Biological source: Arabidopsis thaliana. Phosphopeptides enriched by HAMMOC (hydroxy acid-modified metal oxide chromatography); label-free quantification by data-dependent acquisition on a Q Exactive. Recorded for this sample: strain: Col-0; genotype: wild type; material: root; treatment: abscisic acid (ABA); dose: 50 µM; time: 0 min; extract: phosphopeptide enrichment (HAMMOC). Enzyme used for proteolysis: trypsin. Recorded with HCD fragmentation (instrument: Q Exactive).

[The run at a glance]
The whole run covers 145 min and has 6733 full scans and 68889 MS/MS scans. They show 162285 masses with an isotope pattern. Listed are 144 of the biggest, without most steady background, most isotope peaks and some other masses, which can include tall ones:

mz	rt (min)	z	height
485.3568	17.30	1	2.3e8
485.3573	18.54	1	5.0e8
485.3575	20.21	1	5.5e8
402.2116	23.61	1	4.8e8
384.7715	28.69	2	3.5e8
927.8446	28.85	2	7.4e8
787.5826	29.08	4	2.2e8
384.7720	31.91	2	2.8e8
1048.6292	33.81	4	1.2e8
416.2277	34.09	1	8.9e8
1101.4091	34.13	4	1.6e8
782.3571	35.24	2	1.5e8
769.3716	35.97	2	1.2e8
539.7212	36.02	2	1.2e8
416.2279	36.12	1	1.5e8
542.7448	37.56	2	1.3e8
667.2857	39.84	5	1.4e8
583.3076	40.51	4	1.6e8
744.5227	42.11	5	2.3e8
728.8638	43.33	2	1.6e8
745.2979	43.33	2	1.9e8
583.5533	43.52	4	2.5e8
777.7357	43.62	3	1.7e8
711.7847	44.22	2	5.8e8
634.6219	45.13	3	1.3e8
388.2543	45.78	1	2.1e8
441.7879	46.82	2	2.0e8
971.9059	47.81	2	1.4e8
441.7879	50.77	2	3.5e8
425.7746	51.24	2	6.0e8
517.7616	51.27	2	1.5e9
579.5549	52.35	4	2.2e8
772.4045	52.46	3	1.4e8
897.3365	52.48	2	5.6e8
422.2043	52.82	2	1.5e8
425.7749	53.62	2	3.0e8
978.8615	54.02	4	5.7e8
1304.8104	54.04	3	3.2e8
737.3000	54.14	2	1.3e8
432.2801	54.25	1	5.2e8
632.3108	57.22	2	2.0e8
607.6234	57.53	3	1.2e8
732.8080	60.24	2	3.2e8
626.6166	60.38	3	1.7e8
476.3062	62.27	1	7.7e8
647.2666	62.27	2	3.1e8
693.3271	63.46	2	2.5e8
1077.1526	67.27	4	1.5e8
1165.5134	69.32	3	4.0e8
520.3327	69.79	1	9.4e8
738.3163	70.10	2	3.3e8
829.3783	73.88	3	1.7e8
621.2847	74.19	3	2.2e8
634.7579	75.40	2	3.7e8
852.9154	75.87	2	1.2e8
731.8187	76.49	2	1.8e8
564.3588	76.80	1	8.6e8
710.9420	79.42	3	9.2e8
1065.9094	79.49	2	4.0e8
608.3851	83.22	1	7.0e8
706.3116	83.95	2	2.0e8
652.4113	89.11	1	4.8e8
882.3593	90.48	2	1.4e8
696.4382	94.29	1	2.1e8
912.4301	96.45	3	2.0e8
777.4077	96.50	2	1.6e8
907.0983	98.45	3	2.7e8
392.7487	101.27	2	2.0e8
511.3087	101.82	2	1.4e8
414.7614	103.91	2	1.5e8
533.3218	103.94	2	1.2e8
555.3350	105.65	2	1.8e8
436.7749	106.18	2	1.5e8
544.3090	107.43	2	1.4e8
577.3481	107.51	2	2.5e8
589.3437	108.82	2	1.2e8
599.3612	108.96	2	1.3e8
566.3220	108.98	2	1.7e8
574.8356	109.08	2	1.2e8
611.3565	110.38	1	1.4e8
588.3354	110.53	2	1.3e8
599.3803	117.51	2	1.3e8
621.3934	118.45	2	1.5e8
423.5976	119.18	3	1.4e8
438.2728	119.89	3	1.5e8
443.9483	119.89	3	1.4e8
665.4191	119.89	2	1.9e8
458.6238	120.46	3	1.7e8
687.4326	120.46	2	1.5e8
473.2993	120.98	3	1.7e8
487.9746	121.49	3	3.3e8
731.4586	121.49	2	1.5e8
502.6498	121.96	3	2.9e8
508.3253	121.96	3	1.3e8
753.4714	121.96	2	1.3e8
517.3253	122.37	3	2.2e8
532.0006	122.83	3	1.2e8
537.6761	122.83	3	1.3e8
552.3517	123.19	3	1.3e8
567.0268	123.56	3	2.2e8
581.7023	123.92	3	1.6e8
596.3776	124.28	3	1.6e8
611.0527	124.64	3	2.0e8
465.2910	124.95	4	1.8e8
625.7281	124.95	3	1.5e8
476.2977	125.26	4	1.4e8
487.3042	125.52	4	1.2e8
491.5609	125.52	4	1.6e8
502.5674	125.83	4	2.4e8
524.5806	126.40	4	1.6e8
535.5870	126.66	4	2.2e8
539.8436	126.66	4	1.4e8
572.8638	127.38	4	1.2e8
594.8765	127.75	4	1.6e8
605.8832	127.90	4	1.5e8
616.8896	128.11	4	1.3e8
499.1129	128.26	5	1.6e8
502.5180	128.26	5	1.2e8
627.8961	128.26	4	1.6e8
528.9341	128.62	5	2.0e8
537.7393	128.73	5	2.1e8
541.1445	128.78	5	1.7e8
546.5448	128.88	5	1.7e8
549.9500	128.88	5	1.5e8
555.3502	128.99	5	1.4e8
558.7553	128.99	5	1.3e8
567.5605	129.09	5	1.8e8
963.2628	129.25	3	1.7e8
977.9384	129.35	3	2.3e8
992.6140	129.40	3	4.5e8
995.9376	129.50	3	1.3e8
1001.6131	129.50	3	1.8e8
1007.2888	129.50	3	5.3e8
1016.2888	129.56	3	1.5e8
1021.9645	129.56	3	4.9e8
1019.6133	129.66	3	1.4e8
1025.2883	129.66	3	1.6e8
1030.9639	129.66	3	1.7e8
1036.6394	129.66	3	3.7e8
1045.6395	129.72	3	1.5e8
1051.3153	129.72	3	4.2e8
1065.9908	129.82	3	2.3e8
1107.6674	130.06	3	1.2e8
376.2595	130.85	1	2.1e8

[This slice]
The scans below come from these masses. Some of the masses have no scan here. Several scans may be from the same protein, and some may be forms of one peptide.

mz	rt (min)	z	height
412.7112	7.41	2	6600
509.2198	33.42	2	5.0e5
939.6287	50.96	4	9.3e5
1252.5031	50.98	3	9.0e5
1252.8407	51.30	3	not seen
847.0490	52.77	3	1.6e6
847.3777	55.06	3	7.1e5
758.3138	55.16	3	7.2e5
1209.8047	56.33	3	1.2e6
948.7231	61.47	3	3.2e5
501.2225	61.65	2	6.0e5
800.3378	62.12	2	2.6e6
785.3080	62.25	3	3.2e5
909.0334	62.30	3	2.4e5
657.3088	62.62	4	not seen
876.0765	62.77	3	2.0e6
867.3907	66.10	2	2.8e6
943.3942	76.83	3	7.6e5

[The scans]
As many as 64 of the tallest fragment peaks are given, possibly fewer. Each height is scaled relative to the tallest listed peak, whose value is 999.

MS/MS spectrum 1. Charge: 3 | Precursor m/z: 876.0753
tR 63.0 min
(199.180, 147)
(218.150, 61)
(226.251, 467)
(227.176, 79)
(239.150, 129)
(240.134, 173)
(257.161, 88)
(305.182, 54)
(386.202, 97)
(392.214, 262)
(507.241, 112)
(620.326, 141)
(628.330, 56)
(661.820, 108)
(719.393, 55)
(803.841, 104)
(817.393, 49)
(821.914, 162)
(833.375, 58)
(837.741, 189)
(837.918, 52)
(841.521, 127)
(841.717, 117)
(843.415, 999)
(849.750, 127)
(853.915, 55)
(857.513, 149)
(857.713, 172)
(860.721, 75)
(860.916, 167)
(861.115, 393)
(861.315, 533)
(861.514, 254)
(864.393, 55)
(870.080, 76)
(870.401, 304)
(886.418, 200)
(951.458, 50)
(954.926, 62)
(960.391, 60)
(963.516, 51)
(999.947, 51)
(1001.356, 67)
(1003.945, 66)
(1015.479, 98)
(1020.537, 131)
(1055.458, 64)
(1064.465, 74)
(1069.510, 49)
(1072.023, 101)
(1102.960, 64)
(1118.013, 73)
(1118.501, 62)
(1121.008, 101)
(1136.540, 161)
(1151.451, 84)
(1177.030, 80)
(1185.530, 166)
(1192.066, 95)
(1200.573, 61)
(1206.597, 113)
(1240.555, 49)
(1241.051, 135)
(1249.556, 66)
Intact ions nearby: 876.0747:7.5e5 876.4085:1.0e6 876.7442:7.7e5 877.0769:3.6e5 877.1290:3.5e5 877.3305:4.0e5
Annotation: 218.150 = y2+ +AK; 305.182 = y3+ +S; 392.214 = y4+ +S; 507.241 = y5+ +D; 620.326 = y6+ +L; 719.393 = y7+ +V; 963.516 = y9+ +PF; 1020.537 = y10+ +G; 1206.597 = y12+ +GE; 999.947 = y18++; 1064.465 = y19++ +E; 1121.008 = y20++ +I; 1185.530 = y21++ +E; 1249.556 = y22++ +Q; 833.375 = y22+++; 257.161 = b2+ +KQ; 386.202 = b3+ +E; 628.330 = b5+ +IE; 886.418 = b7+ +EE; 803.841 = b13++; 1003.945 = b17++; 1240.555 = b22++; 821.914 = y16-H3PO4++; 1015.479 = y19-H3PO4++; 1055.458 = y19-H2O++; 1072.023 = y20-H3PO4++; 1136.540 = y21-H3PO4++; 1200.573 = y22-H3PO4++; 1241.051 = y22-NH3++; 239.150 = b2-H2O+; 240.134 = b2-NH3+; 661.820 = b11-H3PO4++; 843.415 = precursor-H3PO4+++; 870.401 = precursor-NH3+++
Candidate: KQEIEEEPRNS[Phospho]GEGPFVLDSSAK (very high)

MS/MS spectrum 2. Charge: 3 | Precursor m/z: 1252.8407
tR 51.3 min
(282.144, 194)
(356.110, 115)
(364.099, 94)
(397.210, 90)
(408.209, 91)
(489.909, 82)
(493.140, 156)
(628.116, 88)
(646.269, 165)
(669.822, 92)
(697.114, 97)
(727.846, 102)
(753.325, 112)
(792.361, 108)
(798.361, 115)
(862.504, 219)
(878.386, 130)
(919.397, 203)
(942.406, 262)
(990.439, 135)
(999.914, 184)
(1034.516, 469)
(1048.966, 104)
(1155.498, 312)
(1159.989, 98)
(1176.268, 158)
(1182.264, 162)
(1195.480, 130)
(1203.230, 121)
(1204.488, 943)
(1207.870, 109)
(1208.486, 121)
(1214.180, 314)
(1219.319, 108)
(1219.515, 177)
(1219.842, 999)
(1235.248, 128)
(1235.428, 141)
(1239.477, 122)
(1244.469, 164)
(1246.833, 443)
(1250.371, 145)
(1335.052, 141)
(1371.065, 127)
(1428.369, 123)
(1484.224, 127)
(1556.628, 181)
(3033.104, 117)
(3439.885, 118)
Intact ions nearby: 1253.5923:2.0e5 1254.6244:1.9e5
Annotation: 408.209 = y4+; 753.325 = y7+ +EES; 669.822 = y12++; 942.406 = y17++; 999.914 = y18++ +D; 1204.488 = y21++ +S[Phospho]EI; 646.269 = b6+; 919.397 = b9+ +SSV; 990.439 = b10+ +A; 1219.515 = b13+ +GGD; 1155.498 = y21-H3PO4++; 1195.480 = y21-H2O++; 1219.842 = precursor-H3PO4+++; 1246.833 = precursor-NH3+++
Candidate: KSGEEDSSVAGGDES[Phospho]EIDEGDEDQSLEKEESSSSK picked at isotope +1 (high)

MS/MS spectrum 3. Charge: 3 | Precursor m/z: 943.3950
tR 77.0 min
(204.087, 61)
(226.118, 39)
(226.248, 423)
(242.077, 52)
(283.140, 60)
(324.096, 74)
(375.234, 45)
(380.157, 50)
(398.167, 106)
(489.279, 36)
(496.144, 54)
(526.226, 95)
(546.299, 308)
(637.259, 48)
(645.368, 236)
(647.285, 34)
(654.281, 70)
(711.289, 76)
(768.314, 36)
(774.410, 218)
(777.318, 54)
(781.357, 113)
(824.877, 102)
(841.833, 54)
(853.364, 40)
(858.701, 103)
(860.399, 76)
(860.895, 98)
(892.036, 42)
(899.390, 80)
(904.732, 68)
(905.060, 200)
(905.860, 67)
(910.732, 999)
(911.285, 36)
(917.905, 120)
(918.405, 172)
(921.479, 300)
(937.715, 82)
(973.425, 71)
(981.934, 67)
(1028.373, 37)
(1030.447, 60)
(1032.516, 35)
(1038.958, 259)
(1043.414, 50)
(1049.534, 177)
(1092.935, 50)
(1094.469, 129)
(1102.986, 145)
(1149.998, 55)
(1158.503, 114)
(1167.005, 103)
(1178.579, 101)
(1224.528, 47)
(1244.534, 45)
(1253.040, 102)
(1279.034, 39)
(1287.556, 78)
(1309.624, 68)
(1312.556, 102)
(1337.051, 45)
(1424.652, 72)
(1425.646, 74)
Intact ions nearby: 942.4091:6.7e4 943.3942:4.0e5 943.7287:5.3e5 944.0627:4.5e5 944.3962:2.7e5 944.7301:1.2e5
Annotation: 375.234 = y3+ +SLR; 489.279 = y4+ +N; 546.299 = y5+ +G; 645.368 = y6+ +V; 774.410 = y7+ +E; 921.479 = y8+ +F; 1049.534 = y9+ +Q; 1178.579 = y10+ +E; 1309.624 = y11+ +M; 1424.652 = y12+ +D; 781.357 = y13++ +H; 824.877 = y14++ +S; 860.399 = y15++ +A; 917.905 = y16++ +D; 981.934 = y17++ +Q; 1038.958 = y18++ +N; 1102.986 = y19++ +Q; 1167.005 = y20++ +Q; 1224.528 = y21++ +D; 1253.040 = y22++ +G; 324.096 = b3+ +GVS[Phospho]; 496.144 = b5+ +GD; 1032.516 = y9-NH3+; 973.425 = y17-NH3++; 1030.447 = y18-NH3++; 1094.469 = y19-NH3++; 1158.503 = y20-NH3++; 1244.534 = y22-NH3++; 1287.556 = y23-H3PO4++; 226.118 = b3-H3PO4+; 283.140 = b4-H3PO4+; 398.167 = b5-H3PO4+; 526.226 = b6-H3PO4+; 654.281 = b7-H3PO4+; 711.289 = b14-H3PO4++; 1043.414 = b19-H3PO4++; 910.732 = precursor-H3PO4+++; 937.715 = precursor-NH3+++; 860.895 = y15++ isotope; 918.405 = y16++ isotope; 1425.646 = y12+ isotope
Candidate: GVS[Phospho]GDQQNQDASHDMEQFEVGNSLR (very high)

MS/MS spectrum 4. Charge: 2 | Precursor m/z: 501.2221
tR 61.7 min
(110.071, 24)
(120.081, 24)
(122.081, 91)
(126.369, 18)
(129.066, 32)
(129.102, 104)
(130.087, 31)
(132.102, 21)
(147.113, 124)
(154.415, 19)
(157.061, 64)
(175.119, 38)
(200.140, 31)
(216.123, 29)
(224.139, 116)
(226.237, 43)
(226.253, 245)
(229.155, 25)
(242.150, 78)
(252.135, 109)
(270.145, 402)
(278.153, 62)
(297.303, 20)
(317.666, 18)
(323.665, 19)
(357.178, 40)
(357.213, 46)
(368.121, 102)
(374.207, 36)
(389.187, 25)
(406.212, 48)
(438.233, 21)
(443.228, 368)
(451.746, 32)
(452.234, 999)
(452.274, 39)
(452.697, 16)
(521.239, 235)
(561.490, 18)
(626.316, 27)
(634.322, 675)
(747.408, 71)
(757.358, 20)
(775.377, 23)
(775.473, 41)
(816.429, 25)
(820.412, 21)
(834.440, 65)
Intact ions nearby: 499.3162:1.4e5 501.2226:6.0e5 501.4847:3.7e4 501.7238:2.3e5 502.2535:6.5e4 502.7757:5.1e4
Annotation: 147.113 = y1+ +K; 278.153 = y2+ +M; 406.212 = y3+ +Q; 521.239 = y4+ +D; 634.322 = y5+ +L; 317.666 = y5++; 747.408 = y6+ +L; 374.207 = y6++; 834.440 = y7+ +S; 368.121 = b3+ +S[Phospho]SL; 129.102 = y1-H2O+; 130.087 = y1-NH3+; 389.187 = y3-NH3+; 816.429 = y7-H2O+; 157.061 = b2-H3PO4+; 270.145 = b3-H3PO4+; 626.316 = b6-H3PO4+; 757.358 = b7-H3PO4+; 452.234 = precursor-H3PO4++; 357.178 = internal LDQ
Candidate: S[Phospho]SLLDQMK (high) / SS[Phospho]LLDQMK (very low)
Localization is not certain.

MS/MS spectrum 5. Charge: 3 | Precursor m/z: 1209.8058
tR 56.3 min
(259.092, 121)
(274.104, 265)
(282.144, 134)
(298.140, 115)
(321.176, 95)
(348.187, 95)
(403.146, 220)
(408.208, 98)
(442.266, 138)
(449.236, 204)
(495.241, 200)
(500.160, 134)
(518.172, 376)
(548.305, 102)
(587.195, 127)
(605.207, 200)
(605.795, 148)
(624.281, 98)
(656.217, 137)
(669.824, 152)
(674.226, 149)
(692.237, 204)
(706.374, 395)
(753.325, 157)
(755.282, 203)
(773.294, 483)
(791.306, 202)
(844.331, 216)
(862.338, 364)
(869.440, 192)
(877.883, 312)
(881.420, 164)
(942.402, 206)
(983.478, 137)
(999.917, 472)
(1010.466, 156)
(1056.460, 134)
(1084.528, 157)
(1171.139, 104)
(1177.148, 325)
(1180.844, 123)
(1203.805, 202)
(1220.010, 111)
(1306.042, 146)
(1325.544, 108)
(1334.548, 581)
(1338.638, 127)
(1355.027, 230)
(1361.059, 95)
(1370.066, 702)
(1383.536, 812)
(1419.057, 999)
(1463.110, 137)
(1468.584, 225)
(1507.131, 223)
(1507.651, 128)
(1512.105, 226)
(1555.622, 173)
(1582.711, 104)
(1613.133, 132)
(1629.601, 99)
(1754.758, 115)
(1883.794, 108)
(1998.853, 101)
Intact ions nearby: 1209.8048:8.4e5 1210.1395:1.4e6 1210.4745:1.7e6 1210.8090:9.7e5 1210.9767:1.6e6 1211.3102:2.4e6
Annotation: 321.176 = y3+ +SSK; 408.208 = y4+ +S; 495.241 = y5+ +S; 624.281 = y6+ +E; 753.325 = y7+ +E; 881.420 = y8+ +K; 1010.466 = y9+ +E; 605.795 = y11++ +SL; 1338.638 = y12+ +Q; 669.824 = y12++; 1582.711 = y14+ +ED; 1754.758 = y16+ +GD; 877.883 = y16++; 1883.794 = y17+ +E; 942.402 = y17++; 999.917 = y18++ +D; 1056.460 = y19++ +I; 1355.027 = y24++; 1383.536 = y25++ +G; 1419.057 = y26++ +A; 1468.584 = y27++ +V; 1512.105 = y28++ +S; 1555.622 = y29++ +S; 1613.133 = y30++ +D; 274.104 = b3+ +SGE; 403.146 = b4+ +E; 518.172 = b5+ +D; 605.207 = b6+ +S; 692.237 = b7+ +S; 791.306 = b8+ +V; 862.338 = b9+ +A; 1220.010 = y22-H3PO4++; 1306.042 = y24-H3PO4++; 1334.548 = y25-H3PO4++; 1370.066 = y26-H3PO4++; 1463.110 = y28-H3PO4++; 500.160 = b5-H2O+; 587.195 = b6-H2O+; 674.226 = b7-H2O+; 773.294 = b8-H2O+; 844.331 = b9-H2O+; 1177.148 = precursor-H3PO4+++; 1203.805 = precursor-H2O+++; 259.092 = internal EE
Candidate: SGEEDSSVAGGDES[Phospho]EIDEGDEDQSLEKEESSSSK (very high)

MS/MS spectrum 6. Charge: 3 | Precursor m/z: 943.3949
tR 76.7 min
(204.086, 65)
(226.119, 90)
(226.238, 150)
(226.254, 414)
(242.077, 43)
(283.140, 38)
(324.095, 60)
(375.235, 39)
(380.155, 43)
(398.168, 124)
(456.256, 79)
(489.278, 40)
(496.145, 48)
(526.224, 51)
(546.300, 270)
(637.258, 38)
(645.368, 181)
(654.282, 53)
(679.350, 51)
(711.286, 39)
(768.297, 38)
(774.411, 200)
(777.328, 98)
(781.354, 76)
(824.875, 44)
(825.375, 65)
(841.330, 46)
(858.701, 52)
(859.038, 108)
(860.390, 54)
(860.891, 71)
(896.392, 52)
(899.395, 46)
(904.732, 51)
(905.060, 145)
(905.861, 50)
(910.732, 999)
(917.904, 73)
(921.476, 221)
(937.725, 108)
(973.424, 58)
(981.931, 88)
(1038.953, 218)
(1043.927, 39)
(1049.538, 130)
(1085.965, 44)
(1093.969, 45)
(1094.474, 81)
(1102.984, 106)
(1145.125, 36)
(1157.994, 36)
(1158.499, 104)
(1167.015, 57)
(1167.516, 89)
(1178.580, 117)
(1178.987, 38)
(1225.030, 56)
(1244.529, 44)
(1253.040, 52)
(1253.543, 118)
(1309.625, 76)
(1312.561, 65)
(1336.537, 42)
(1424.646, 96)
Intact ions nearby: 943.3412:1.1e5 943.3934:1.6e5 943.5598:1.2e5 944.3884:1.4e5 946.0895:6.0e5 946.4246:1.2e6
Same precursor as scan 3 and at about the same time. Shared peaks include scan 3's y14++, y15++, y16++, y17++, y18++, y19++, y20++ and y22++.
Annotation: 375.235 = y3+ +SLR; 489.278 = y4+ +N; 546.300 = y5+ +G; 645.368 = y6+ +V; 774.411 = y7+ +E; 921.476 = y8+ +F; 1049.538 = y9+ +Q; 1178.580 = y10+ +E; 1309.625 = y11+ +M; 1424.646 = y12+ +D; 781.354 = y13++ +H; 824.875 = y14++ +S; 860.390 = y15++ +A; 917.904 = y16++ +D; 981.931 = y17++ +Q; 1038.953 = y18++ +N; 1102.984 = y19++ +Q; 1167.015 = y20++ +Q; 1253.040 = y22++ +GD; 1336.537 = y23++ +S[Phospho]; 324.095 = b3+ +GVS[Phospho]; 496.145 = b5+ +GD; 973.424 = y17-NH3++; 1094.474 = y19-NH3++; 1158.499 = y20-NH3++; 1244.529 = y22-NH3++; 226.119 = b3-H3PO4+; 283.140 = b4-H3PO4+; 398.168 = b5-H3PO4+; 526.224 = b6-H3PO4+; 654.282 = b7-H3PO4+; 896.392 = b9-H3PO4+; 711.286 = b14-H3PO4++; 841.330 = b16-H3PO4++; 910.732 = precursor-H3PO4+++; 825.375 = y14++ isotope; 860.891 = y15++ isotope; 1167.516 = y20++ isotope; 1253.543 = y22++ isotope
Candidate: GVS[Phospho]GDQQNQDASHDMEQFEVGNSLR (very high)

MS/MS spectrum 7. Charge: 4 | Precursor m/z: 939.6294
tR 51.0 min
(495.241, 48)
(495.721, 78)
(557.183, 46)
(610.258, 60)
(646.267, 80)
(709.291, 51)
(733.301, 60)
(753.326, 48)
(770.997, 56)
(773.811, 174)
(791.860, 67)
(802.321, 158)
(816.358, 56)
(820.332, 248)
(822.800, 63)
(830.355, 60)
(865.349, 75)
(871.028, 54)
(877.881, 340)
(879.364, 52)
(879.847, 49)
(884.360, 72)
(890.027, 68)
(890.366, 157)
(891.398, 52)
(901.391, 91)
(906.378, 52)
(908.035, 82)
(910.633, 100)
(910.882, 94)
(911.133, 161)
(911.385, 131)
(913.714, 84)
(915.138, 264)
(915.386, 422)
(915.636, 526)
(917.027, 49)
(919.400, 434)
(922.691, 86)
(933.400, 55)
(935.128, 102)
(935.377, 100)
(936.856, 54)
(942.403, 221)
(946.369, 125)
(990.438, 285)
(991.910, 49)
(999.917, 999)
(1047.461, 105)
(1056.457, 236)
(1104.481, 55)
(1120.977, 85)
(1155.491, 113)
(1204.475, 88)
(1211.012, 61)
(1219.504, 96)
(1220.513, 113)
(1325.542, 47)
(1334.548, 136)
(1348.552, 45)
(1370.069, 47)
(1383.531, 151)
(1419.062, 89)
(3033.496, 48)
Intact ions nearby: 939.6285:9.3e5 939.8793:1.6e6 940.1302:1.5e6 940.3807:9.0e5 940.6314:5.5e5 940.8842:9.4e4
Compared with scan 5, the neutral mass is about 128.09 Da heavier. The peaks in common include scan 5's y5+, y7+, y16++, y17++, y18++, y19++, y25++ and y26++. Shifted by that mass: that scan's b5+ to 646.267 (b6+ here), b6+ to 733.301 (b7+ here), b7+ to 820.332 (b8+ here), b8+ to 919.400 (b9+ here), b9+ to 990.438 (b10+ here).
Annotation: 495.241 = y5+; 753.326 = y7+ +EE; 791.860 = y14++; 877.881 = y16++ +GD; 942.403 = y17++ +E; 999.917 = y18++ +D; 1056.457 = y19++ +I; 1120.977 = y20++ +E; 1204.475 = y21++ +S[Phospho]; 1383.531 = y25++; 922.691 = y25+++; 1419.062 = y26++ +A; 946.369 = y26+++; 646.267 = b6+; 733.301 = b7+ +S; 820.332 = b8+ +S; 919.400 = b9+ +V; 990.438 = b10+ +A; 495.721 = b10++; 1047.461 = b11+ +G; 1104.481 = b12+ +G; 1219.504 = b13+ +D; 610.258 = b13++; 1348.552 = b14+ +E; 822.800 = b16++ +S[Phospho]E; 936.856 = b18++ +ID; 933.400 = y17-H2O++; 1155.491 = y21-H3PO4++; 1334.548 = y25-H3PO4++; 1370.069 = y26-H3PO4++; 802.321 = b8-H2O+; 901.391 = b9-H2O+; 709.291 = b15-H3PO4++; 773.811 = b16-H3PO4++; 830.355 = b17-H3PO4++; 915.138 = precursor-H3PO4++++; 935.128 = precursor-H2O++++; 935.377 = precursor-NH3++++; 915.386 = precursor-H3PO4++++ isotope; 915.636 = precursor-H3PO4++++ 2nd isotope; 1220.513 = b13+ isotope
Candidate: KSGEEDSSVAGGDES[Phospho]EIDEGDEDQSLEKEESSSSK (very high)

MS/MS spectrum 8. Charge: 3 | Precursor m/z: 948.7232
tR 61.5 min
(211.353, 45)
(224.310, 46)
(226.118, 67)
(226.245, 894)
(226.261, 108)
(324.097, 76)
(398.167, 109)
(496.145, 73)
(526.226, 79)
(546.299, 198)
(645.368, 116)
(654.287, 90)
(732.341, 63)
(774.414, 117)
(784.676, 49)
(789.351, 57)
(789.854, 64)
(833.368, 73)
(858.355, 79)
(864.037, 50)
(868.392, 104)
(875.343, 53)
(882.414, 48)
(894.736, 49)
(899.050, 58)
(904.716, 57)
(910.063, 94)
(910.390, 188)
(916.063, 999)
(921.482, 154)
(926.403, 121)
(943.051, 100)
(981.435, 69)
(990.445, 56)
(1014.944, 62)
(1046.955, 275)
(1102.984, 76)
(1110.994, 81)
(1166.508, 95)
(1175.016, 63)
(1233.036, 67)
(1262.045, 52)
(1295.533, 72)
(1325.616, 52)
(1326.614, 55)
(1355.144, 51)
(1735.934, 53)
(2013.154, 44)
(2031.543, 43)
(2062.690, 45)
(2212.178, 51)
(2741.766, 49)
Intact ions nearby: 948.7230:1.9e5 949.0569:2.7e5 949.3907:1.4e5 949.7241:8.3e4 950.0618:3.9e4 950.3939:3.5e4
Against scan 3, this peptide measures about 15.98 Da heavier. The peaks in common include scan 3's b3+, b5+, y5+, y6+, y7+ and y8+. Moved by the same mass, divided by the ion's charge: that scan's y11+ to 1325.616, y13++ to 789.351, y15++ to 868.392, y18++ to 1046.955, y19++ to 1110.994.
Annotation: 546.299 = y5+; 645.368 = y6+ +V; 774.414 = y7+ +E; 921.482 = y8+ +F; 1325.616 = y11+ +M[Oxidation]EQ; 789.351 = y13++ +HD; 868.392 = y15++ +AS; 1046.955 = y18++ +NQD; 1110.994 = y19++ +Q; 1175.016 = y20++ +Q; 324.097 = b3+ +GVS[Phospho]; 496.145 = b5+ +GD; 1166.508 = y20-NH3++; 226.118 = b3-H3PO4+; 398.167 = b5-H3PO4+; 526.226 = b6-H3PO4+; 654.287 = b7-H3PO4+; 916.063 = precursor-H3PO4+++; 943.051 = precursor-NH3+++; 789.854 = y13++ isotope; 1326.614 = y11+ isotope
Candidate: GVS[Phospho]GDQQNQDASHDM[Oxidation]EQFEVGNSLR (very high)

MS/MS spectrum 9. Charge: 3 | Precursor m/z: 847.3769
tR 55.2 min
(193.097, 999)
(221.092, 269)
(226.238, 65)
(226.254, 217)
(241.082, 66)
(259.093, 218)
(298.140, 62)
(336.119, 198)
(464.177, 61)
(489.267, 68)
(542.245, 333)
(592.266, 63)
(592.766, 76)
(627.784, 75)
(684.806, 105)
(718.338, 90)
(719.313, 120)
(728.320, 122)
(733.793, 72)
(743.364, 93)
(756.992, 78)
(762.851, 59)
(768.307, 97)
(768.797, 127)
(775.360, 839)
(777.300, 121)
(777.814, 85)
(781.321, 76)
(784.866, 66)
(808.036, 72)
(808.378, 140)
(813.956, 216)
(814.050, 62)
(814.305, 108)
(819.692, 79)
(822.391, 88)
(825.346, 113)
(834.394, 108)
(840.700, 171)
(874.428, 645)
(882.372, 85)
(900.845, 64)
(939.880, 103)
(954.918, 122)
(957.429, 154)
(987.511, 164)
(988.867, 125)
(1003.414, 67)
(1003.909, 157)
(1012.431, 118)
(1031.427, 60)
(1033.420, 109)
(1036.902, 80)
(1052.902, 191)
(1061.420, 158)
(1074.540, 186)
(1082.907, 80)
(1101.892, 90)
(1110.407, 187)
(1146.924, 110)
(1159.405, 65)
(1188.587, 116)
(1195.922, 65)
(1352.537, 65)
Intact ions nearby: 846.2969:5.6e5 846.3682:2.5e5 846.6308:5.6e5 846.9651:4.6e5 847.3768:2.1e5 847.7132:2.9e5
Annotation: 489.267 = y4+; 718.338 = y6+ +ND; 775.360 = y7+ +G; 874.428 = y8+ +V; 987.511 = y9+ +L; 1074.540 = y10+ +S; 1188.587 = y11+ +N; 743.364 = y14++ +PEA; 1352.537 = b13+; 733.793 = b14++ +N; 957.429 = b10-H3PO4+; 592.266 = b12-H3PO4++; 627.784 = b13-H3PO4++; 684.806 = b14-H3PO4++; 728.320 = b15-H3PO4++; 768.307 = b15-H2O++; 768.797 = b15-NH3++; 784.866 = b16-H3PO4++; 825.346 = b16-NH3++; 834.394 = b17-H3PO4++; 298.140 = internal PEA; 592.766 = b12-H3PO4++ isotope
Candidate: KNSLES[Phospho]GN[Deamidated]GSPEANSLVGNDENVK (moderate) / KN[Deamidated]SLES[Phospho]GNGSPEANSLVGNDENVK (very low)

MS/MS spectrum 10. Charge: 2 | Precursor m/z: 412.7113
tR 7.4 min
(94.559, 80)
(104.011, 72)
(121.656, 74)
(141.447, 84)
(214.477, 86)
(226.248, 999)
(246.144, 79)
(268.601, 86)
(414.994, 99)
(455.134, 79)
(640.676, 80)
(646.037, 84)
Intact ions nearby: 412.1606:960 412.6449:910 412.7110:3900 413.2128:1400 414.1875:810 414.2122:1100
Annotation: 246.144 = y2+ +NI
Candidate: SIQSYNI (very low) / SLQSYNI (very low)
Leucine and isoleucine cannot be told apart here.

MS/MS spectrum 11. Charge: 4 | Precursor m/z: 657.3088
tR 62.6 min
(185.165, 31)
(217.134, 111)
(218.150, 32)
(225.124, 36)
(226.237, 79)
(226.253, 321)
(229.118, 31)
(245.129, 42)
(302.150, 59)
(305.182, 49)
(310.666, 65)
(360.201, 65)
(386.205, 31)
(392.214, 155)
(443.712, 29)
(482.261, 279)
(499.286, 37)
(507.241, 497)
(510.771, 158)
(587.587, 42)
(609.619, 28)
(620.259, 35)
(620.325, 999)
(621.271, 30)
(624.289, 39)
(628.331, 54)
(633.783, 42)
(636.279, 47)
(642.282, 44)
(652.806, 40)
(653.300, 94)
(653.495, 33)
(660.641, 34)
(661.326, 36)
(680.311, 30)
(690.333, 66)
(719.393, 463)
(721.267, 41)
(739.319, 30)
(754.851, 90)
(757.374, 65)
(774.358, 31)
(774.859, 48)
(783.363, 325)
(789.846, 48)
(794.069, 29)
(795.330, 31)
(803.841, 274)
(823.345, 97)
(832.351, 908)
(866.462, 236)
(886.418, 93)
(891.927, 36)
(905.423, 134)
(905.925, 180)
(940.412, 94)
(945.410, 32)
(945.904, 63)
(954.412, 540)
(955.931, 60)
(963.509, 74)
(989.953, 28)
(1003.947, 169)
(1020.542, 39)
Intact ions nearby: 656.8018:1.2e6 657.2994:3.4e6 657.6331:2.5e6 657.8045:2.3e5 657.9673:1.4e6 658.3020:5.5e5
Same neutral mass as scan 1, in a different charge state and at about the same time. Recurring here: that scan's y2+, y3+, y4+, y5+, y6+, y7+, y9+ and y10+.
Annotation: 218.150 = y2+ +AK; 305.182 = y3+ +S; 392.214 = y4+ +S; 507.241 = y5+ +D; 620.325 = y6+ +L; 310.666 = y6++; 719.393 = y7+ +V; 360.201 = y7++; 866.462 = y8+ +F; 963.509 = y9+ +P; 482.261 = y9++; 1020.542 = y10+ +G; 510.771 = y10++; 386.205 = b3+ +KQE; 499.286 = b4+ +I; 628.331 = b5+ +E; 757.374 = b6+ +E; 886.418 = b7+ +E; 443.712 = b7++; 739.319 = b12++; 803.841 = b13++ +E; 832.351 = b14++ +G; 587.587 = b15+++ +P; 954.412 = b16++ +F; 1003.947 = b17++ +V; 302.150 = y6-NH3++; 690.333 = b12-H3PO4++; 754.851 = b13-H3PO4++; 795.330 = b13-NH3++; 783.363 = b14-H3PO4++; 823.345 = b14-H2O++; 905.423 = b16-H3PO4++; 945.410 = b16-H2O++; 945.904 = b16-NH3++; 652.806 = precursor-H2O++++; 217.134 = internal PF-CO; 229.118 = internal LD; 245.129 = internal PF; 721.267 = internal PRNS[Phospho]GE; 905.925 = b16-H3PO4++ isotope
Candidate: KQEIEEEPRNS[Phospho]GEGPFVLDSSAK (very high)

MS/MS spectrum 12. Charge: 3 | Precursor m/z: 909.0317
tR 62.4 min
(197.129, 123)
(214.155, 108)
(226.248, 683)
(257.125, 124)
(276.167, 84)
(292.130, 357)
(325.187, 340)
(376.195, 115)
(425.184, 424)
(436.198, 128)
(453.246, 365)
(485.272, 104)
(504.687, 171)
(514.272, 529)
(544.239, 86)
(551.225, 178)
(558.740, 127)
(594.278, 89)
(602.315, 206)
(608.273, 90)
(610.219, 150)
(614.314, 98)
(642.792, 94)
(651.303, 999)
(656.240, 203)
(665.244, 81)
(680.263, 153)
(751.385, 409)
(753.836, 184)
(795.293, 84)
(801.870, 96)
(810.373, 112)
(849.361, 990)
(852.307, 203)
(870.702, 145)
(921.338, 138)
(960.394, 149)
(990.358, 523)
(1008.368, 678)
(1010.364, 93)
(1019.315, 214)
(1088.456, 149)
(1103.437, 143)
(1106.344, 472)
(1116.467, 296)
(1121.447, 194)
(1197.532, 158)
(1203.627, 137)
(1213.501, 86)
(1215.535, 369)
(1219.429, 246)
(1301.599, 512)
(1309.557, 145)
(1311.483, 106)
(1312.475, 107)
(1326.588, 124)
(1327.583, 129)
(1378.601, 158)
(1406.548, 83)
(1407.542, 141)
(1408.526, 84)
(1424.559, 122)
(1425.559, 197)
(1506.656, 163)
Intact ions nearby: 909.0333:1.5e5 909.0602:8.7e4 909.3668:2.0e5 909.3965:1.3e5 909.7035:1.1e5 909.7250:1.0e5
Annotation: 276.167 = y2+ +TR; 436.198 = y3+ +C[Carbamidomethyl]; 551.225 = y4+ +D; 680.263 = y5+ +E; 795.293 = y6+ +D; 852.307 = y7+ +G; 1019.315 = y8+ +S[Phospho]; 1106.344 = y9+ +S; 1219.429 = y10+ +I; 610.219 = y10++; 485.272 = b4+; 614.314 = b5+ +E; 1116.467 = b9+; 558.740 = b9++; 1215.535 = b10+ +V; 608.273 = b10++; 1378.601 = b11+ +Y; 1506.656 = b12+ +Q; 753.836 = b12++; 810.373 = b13++ +I; 921.338 = y8-H3PO4+; 1008.368 = y9-H3PO4+; 504.687 = y9-H3PO4++; 1121.447 = y10-H3PO4+; 665.244 = y11-H2O++; 1197.532 = b10-H2O+; 801.870 = b13-NH3++
Candidate: ENKIEEEEDVYQISS[Phospho]GDEDC[Carbamidomethyl]TR (very high)

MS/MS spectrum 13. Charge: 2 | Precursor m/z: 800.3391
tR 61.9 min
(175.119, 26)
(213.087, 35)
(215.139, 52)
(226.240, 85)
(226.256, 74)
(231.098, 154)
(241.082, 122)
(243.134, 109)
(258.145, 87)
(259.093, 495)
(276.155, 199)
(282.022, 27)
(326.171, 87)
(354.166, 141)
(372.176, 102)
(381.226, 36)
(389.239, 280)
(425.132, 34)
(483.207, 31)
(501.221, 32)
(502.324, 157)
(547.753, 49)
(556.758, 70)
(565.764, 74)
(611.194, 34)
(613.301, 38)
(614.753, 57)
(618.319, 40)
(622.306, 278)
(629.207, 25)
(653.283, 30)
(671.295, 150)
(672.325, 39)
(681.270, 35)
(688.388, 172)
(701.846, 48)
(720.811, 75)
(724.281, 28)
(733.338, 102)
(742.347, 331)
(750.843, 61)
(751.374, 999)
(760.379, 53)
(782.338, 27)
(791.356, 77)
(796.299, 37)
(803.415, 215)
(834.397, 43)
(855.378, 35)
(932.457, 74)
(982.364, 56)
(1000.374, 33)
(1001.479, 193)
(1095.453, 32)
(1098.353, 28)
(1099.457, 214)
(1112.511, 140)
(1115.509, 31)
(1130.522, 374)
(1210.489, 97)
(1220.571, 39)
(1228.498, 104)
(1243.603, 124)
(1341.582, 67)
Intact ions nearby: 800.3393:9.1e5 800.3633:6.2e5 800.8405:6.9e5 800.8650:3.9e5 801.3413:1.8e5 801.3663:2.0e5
Annotation: 276.155 = y2+ +EK; 389.239 = y3+ +L; 502.324 = y4+ +I; 688.388 = y6+ +GE; 803.415 = y7+ +D; 932.457 = y8+ +E; 1099.457 = y9+ +S[Phospho]; 1228.498 = y10+ +E; 614.753 = y10++; 1341.582 = y11+ +I; 671.295 = y11++; 259.093 = b2+ +EE; 372.176 = b3+ +I; 501.221 = b4+ +E; 1098.353 = b9+; 258.145 = y2-H2O+; 1001.479 = y9-H3PO4+; 1130.522 = y10-H3PO4+; 1210.489 = y10-H2O+; 565.764 = y10-H3PO4++; 1243.603 = y11-H3PO4+; 622.306 = y11-H3PO4++; 241.082 = b2-H2O+; 354.166 = b3-H2O+; 483.207 = b4-H2O+; 1000.374 = b9-H3PO4+; 231.098 = a2+; 215.139 = internal EI-CO; 243.134 = internal EI
Candidate: EEIES[Phospho]EDGEILEK (very high)

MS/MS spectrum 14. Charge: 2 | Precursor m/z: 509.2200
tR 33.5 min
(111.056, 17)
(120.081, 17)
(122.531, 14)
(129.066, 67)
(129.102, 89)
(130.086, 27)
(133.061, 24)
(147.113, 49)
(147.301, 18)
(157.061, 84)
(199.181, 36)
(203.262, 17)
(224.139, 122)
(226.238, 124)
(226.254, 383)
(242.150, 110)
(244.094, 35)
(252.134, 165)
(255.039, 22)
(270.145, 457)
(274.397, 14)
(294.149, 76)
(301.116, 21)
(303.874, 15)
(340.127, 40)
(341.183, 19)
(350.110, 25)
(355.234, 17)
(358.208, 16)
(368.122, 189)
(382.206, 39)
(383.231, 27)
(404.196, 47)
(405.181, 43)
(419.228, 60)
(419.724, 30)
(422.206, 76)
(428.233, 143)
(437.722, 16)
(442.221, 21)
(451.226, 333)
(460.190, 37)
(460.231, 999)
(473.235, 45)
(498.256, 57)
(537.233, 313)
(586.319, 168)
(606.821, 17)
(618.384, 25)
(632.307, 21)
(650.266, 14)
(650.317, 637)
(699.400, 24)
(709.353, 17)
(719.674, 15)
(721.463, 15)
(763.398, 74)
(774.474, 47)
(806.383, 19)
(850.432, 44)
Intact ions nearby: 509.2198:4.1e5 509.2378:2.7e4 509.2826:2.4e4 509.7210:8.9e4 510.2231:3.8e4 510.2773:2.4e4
Compared with scan 4, the neutral mass is about 16.00 Da heavier. Recurring here: that scan's b3+ and y1+. Moved by the same mass: scan 4's y2+ to 294.149, y3+ to 422.206, y4+ to 537.233, y5+ to 650.317, y6+ to 763.398.
Annotation: 147.113 = y1+ +K; 294.149 = y2+ +M[Oxidation]; 422.206 = y3+ +Q; 537.233 = y4+ +D; 650.317 = y5+ +L; 763.398 = y6+ +L; 382.206 = y6++; 850.432 = y7+ +S; 255.039 = b2+ +S[Phospho]S; 368.122 = b3+ +L; 129.102 = y1-H2O+; 130.086 = y1-NH3+; 358.208 = y3-CH4SO+; 404.196 = y3-H2O+; 405.181 = y3-NH3+; 473.235 = y4-CH4SO+; 586.319 = y5-CH4SO+; 632.307 = y5-H2O+; 699.400 = y6-CH4SO+; 157.061 = b2-H3PO4+; 270.145 = b3-H3PO4+; 350.110 = b3-H2O+; 383.231 = b4-H3PO4+; 498.256 = b5-H3PO4+; 340.127 = a3+; 460.231 = precursor-H3PO4++; 244.094 = internal DQ
Candidate: S[Phospho]SLLDQM[Oxidation]K (high) / SS[Phospho]LLDQM[Oxidation]K (very low)
Localization is not certain.

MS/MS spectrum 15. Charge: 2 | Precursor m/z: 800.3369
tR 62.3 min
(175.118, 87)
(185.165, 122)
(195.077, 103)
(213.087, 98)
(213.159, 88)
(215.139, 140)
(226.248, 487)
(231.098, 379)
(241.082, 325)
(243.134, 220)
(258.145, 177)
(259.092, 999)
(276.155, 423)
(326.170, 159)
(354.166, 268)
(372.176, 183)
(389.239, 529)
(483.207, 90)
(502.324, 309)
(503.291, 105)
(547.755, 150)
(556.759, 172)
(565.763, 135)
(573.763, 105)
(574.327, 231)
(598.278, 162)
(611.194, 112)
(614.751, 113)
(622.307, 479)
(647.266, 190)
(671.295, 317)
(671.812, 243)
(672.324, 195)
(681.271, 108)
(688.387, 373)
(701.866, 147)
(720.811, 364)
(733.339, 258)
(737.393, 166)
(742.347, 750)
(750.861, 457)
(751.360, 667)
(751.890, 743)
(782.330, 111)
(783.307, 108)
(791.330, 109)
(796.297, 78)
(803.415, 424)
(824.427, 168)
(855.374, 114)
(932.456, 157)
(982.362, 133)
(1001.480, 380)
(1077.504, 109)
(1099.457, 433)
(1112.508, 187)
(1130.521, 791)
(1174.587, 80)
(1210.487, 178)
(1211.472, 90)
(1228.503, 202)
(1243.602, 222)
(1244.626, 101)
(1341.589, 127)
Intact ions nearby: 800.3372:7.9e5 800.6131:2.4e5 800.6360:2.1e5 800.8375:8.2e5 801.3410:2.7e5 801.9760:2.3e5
Same precursor as scan 13 and at about the same time. The peaks in common include that scan's y6+, y7+, y8+, y9+, y10+, y10++, y11+ and y11++.
Annotation: 276.155 = y2+ +EK; 389.239 = y3+ +L; 502.324 = y4+ +I; 688.387 = y6+ +GE; 803.415 = y7+ +D; 932.456 = y8+ +E; 1099.457 = y9+ +S[Phospho]; 1228.503 = y10+ +E; 614.751 = y10++; 1341.589 = y11+ +I; 671.295 = y11++; 259.092 = b2+ +EE; 372.176 = b3+ +I; 258.145 = y2-H2O+; 1001.480 = y9-H3PO4+; 1130.521 = y10-H3PO4+; 1210.487 = y10-H2O+; 1211.472 = y10-NH3+; 565.763 = y10-H3PO4++; 1243.602 = y11-H3PO4+; 622.307 = y11-H3PO4++; 241.082 = b2-H2O+; 354.166 = b3-H2O+; 483.207 = b4-H2O+; 231.098 = a2+; 791.330 = precursor-H2O++; 215.139 = internal EI-CO; 243.134 = internal EI
Candidate: EEIES[Phospho]EDGEILEK (very high)

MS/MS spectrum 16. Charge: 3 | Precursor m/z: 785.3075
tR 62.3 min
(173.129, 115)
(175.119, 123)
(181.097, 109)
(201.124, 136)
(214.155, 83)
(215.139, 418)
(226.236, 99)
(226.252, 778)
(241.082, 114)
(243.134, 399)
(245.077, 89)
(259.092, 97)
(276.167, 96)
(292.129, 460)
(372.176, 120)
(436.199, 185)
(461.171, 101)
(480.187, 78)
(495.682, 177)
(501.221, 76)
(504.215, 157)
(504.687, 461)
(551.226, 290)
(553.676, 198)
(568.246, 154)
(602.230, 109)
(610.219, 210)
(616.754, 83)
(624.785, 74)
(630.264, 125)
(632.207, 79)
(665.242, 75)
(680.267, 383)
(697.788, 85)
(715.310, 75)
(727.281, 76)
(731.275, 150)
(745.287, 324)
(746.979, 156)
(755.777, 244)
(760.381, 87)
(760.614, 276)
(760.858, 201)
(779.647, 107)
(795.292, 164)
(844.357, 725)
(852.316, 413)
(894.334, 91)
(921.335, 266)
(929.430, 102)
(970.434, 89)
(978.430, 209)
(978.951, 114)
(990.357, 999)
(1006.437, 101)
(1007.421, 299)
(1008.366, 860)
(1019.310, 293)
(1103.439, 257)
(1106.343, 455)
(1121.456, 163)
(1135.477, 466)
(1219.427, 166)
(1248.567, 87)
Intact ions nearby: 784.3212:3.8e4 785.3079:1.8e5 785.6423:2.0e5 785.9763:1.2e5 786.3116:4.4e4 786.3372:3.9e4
Relative to scan 12, the neutral mass is about 371.17 Da lighter. The peaks in common include that scan's y4+, y5+, y6+, y7+, y8+, y9+, y10+ and y10++. Shifted by that mass: that scan's b5+ to 243.134 (b2+ here), b9+ to 745.287 (b6+ here), b10+ to 844.357 (b7+ here), b11+ to 1007.421 (b8+ here), b12+ to 1135.477 (b9+ here).
Annotation: 175.119 = y1+ +R; 276.167 = y2+ +T; 436.199 = y3+ +C[Carbamidomethyl]; 551.226 = y4+ +D; 680.267 = y5+ +E; 795.292 = y6+ +D; 852.316 = y7+ +G; 1019.310 = y8+ +S[Phospho]; 1106.343 = y9+ +S; 553.676 = y9++; 1219.427 = y10+ +I; 610.219 = y10++; 755.777 = y12++ +YQ; 243.134 = b2+ +IE; 372.176 = b3+ +E; 501.221 = b4+ +E; 630.264 = b5+ +E; 745.287 = b6+ +D; 844.357 = b7+ +V; 1007.421 = b8+ +Y; 1135.477 = b9+ +Q; 1248.567 = b10+ +I; 921.335 = y8-H3PO4+; 461.171 = y8-H3PO4++; 1008.366 = y9-H3PO4+; 504.687 = y9-H3PO4++; 1121.456 = y10-H3PO4+; 665.242 = y11-H2O++; 727.281 = b6-H2O+; 215.139 = a2+; 173.129 = internal IS-CO; 201.124 = internal IS; 241.082 = internal EE-H2O; 245.077 = internal ED; 259.092 = internal EE; 292.129 = internal YQ
Candidate: IEEEEDVYQISS[Phospho]GDEDC[Carbamidomethyl]TR (very high)

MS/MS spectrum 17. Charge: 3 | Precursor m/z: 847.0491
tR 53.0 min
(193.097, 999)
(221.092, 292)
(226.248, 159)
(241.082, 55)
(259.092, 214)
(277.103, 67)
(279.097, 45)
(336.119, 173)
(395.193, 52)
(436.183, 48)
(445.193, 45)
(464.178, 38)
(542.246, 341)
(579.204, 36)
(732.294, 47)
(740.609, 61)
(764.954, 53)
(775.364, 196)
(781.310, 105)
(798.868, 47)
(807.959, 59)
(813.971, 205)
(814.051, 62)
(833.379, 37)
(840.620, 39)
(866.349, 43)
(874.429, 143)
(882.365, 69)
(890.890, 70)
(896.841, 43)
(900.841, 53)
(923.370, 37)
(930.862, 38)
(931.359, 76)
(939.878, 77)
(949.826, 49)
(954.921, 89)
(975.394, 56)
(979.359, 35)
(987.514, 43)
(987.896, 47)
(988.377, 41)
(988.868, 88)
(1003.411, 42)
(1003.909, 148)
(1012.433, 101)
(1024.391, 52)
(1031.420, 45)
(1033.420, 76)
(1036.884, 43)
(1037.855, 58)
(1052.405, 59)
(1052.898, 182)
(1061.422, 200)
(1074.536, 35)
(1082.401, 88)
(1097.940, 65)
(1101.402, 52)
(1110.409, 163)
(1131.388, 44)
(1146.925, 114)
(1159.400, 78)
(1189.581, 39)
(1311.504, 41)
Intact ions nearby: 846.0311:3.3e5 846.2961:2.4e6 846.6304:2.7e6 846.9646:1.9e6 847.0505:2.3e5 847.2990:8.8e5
Annotation: 775.364 = y7+; 874.429 = y8+ +V; 987.514 = y9+ +L; 1074.536 = y10+ +S
Candidate: KNSLESGNGS[Phospho]PEANSLVGNDENVK (low)

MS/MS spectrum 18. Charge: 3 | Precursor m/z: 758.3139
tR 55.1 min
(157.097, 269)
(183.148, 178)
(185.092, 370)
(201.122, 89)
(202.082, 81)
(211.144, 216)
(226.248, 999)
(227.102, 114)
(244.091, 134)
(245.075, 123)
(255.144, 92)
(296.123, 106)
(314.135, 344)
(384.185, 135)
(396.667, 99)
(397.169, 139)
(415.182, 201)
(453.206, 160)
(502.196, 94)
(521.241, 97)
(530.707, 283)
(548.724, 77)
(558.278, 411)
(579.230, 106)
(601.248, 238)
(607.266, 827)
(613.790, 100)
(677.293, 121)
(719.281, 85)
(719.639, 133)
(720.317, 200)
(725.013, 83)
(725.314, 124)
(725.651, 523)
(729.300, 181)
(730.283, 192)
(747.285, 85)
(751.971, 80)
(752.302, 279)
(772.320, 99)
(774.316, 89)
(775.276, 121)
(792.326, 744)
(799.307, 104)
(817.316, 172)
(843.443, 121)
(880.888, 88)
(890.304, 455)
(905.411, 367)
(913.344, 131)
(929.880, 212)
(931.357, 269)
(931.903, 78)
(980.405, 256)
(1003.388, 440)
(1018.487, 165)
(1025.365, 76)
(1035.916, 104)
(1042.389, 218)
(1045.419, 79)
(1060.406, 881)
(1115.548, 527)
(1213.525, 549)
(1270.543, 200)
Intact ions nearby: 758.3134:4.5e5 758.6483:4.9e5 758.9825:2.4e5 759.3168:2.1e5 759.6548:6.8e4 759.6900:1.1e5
Annotation: 255.144 = y2+ +HV; 384.185 = y3+ +E; 521.241 = y4+ +H; 775.276 = y6+ +SS[Phospho]; 890.304 = y7+ +D; 1003.388 = y8+ +I; 502.196 = y8++; 1213.525 = y10+ +PL; 607.266 = y10++; 772.320 = y13++ +SNE; 929.880 = y16++ +GEE; 980.405 = y17++ +T; 729.300 = y19+++ +PE; 185.092 = b2+ +SP; 314.135 = b3+ +E; 415.182 = b4+ +T; 601.248 = b6+ +GE; 730.283 = b7+ +E; 817.316 = b8+ +S; 931.357 = b9+ +N; 1060.406 = b10+ +E; 1270.543 = b12+ +PL; 677.293 = y6-H3PO4+; 792.326 = y7-H3PO4+; 396.667 = y7-H3PO4++; 905.411 = y8-H3PO4+; 453.206 = y8-H3PO4++; 1018.487 = y9-H3PO4+; 1115.548 = y10-H3PO4+; 558.278 = y10-H3PO4++; 880.888 = y16-H3PO4++; 1035.916 = y18-H2O++; 296.123 = b3-H2O+; 397.169 = b4-H2O+; 799.307 = b8-H2O+; 913.344 = b9-H2O+; 1042.389 = b10-H2O+; 157.097 = a2+; 725.651 = precursor-H3PO4+++; 752.302 = precursor-H2O+++; 183.148 = internal PL-CO; 202.082 = internal SN; 211.144 = internal PL; 227.102 = internal PE; 244.091 = internal NE
Candidate: SPETGEESNEPLIDSS[Phospho]HEHV (low) / SPETGEESNEPLIDS[Phospho]SHEHV (low)
Localization is not certain.

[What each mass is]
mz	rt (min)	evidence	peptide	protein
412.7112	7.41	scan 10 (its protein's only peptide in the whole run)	SIQSYNI (only a guess)	At2g17140, if the peptide is right (rests on one peptide)
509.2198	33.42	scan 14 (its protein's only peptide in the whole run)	S[Phospho]SLLDQM[Oxidation]K (site uncertain)	FPP7 (rests on one peptide)
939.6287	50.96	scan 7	KSGEEDSSVAGGDES[Phospho]EIDEGDEDQSLEKEESSSSK	GDP-Man:Man(1)GlcNAc(2)-PP-Dol alpha-1,3-mannosyltransferase (A0A654EQE2)
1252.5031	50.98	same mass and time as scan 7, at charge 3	KSGEEDSSVAGGDES[Phospho]EIDEGDEDQSLEKEESSSSK	GDP-Man:Man(1)GlcNAc(2)-PP-Dol alpha-1,3-mannosyltransferase (A0A654EQE2)
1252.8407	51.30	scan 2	KSGEEDSSVAGGDES[Phospho]EIDEGDEDQSLEKEESSSSK picked at isotope +1	GDP-Man:Man(1)GlcNAc(2)-PP-Dol alpha-1,3-mannosyltransferase (A0A654EQE2)
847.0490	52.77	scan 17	KNSLESGNGS[Phospho]PEANSLVGNDENVK (only a guess)	MBB18.15, if the peptide is right
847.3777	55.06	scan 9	KNSLES[Phospho]GN[Deamidated]GSPEANSLVGNDENVK (uncertain)	MBB18.15
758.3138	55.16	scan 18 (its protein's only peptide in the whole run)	SPETGEESNEPLIDSS[Phospho]HEHV (site uncertain)	At5g40670 (rests on one peptide)
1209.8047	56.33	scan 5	SGEEDSSVAGGDES[Phospho]EIDEGDEDQSLEKEESSSSK	GDP-Man:Man(1)GlcNAc(2)-PP-Dol alpha-1,3-mannosyltransferase (A0A654EQE2)
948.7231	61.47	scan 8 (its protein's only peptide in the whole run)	GVS[Phospho]GDQQNQDASHDM[Oxidation]EQFEVGNSLR	CPSF30 (rests on one peptide)
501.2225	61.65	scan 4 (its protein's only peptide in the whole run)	S[Phospho]SLLDQMK (site uncertain)	FPP7 (rests on one peptide)
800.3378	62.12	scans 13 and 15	EEIES[Phospho]EDGEILEK	MBB18.15
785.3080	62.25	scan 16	IEEEEDVYQISS[Phospho]GDEDC[Carbamidomethyl]TR	Emb|CAB41546.1| (Q9FKR4)
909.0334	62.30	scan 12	ENKIEEEEDVYQISS[Phospho]GDEDC[Carbamidomethyl]TR	Emb|CAB41546.1| (Q9FKR4)
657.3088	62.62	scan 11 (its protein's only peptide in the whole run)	KQEIEEEPRNS[Phospho]GEGPFVLDSSAK	BAG1 (rests on one peptide)
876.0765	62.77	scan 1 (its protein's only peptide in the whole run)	KQEIEEEPRNS[Phospho]GEGPFVLDSSAK	BAG1 (rests on one peptide)
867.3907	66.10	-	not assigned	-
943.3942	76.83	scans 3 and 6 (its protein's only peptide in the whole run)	GVS[Phospho]GDQQNQDASHDMEQFEVGNSLR	CPSF30 (rests on one peptide)

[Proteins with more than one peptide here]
- Scans 2, 5 and 7: 2 peptides of GDP-Man:Man(1)GlcNAc(2)-PP-Dol alpha-1,3-mannosyltransferase (AN1_LOCUS6924, A0A654EQE2). These scans cover residues 150-184 of its 1015 residues.
- Scans 9, 13 and 15: 2 peptides of Proline-rich spliceosome-associated (PSP) family protein / zinc knuckle (CCHC-type) family protein (MBB18.15, Q93YW4). These scans cover residues 21-44 and 359-371 of its 532 residues. Scan 17 may belong here too.
- Scans 12 and 16: 2 peptides of Emb|CAB41546.1| (Q9FKR4). These scans cover residues 157-178 of its 342 residues.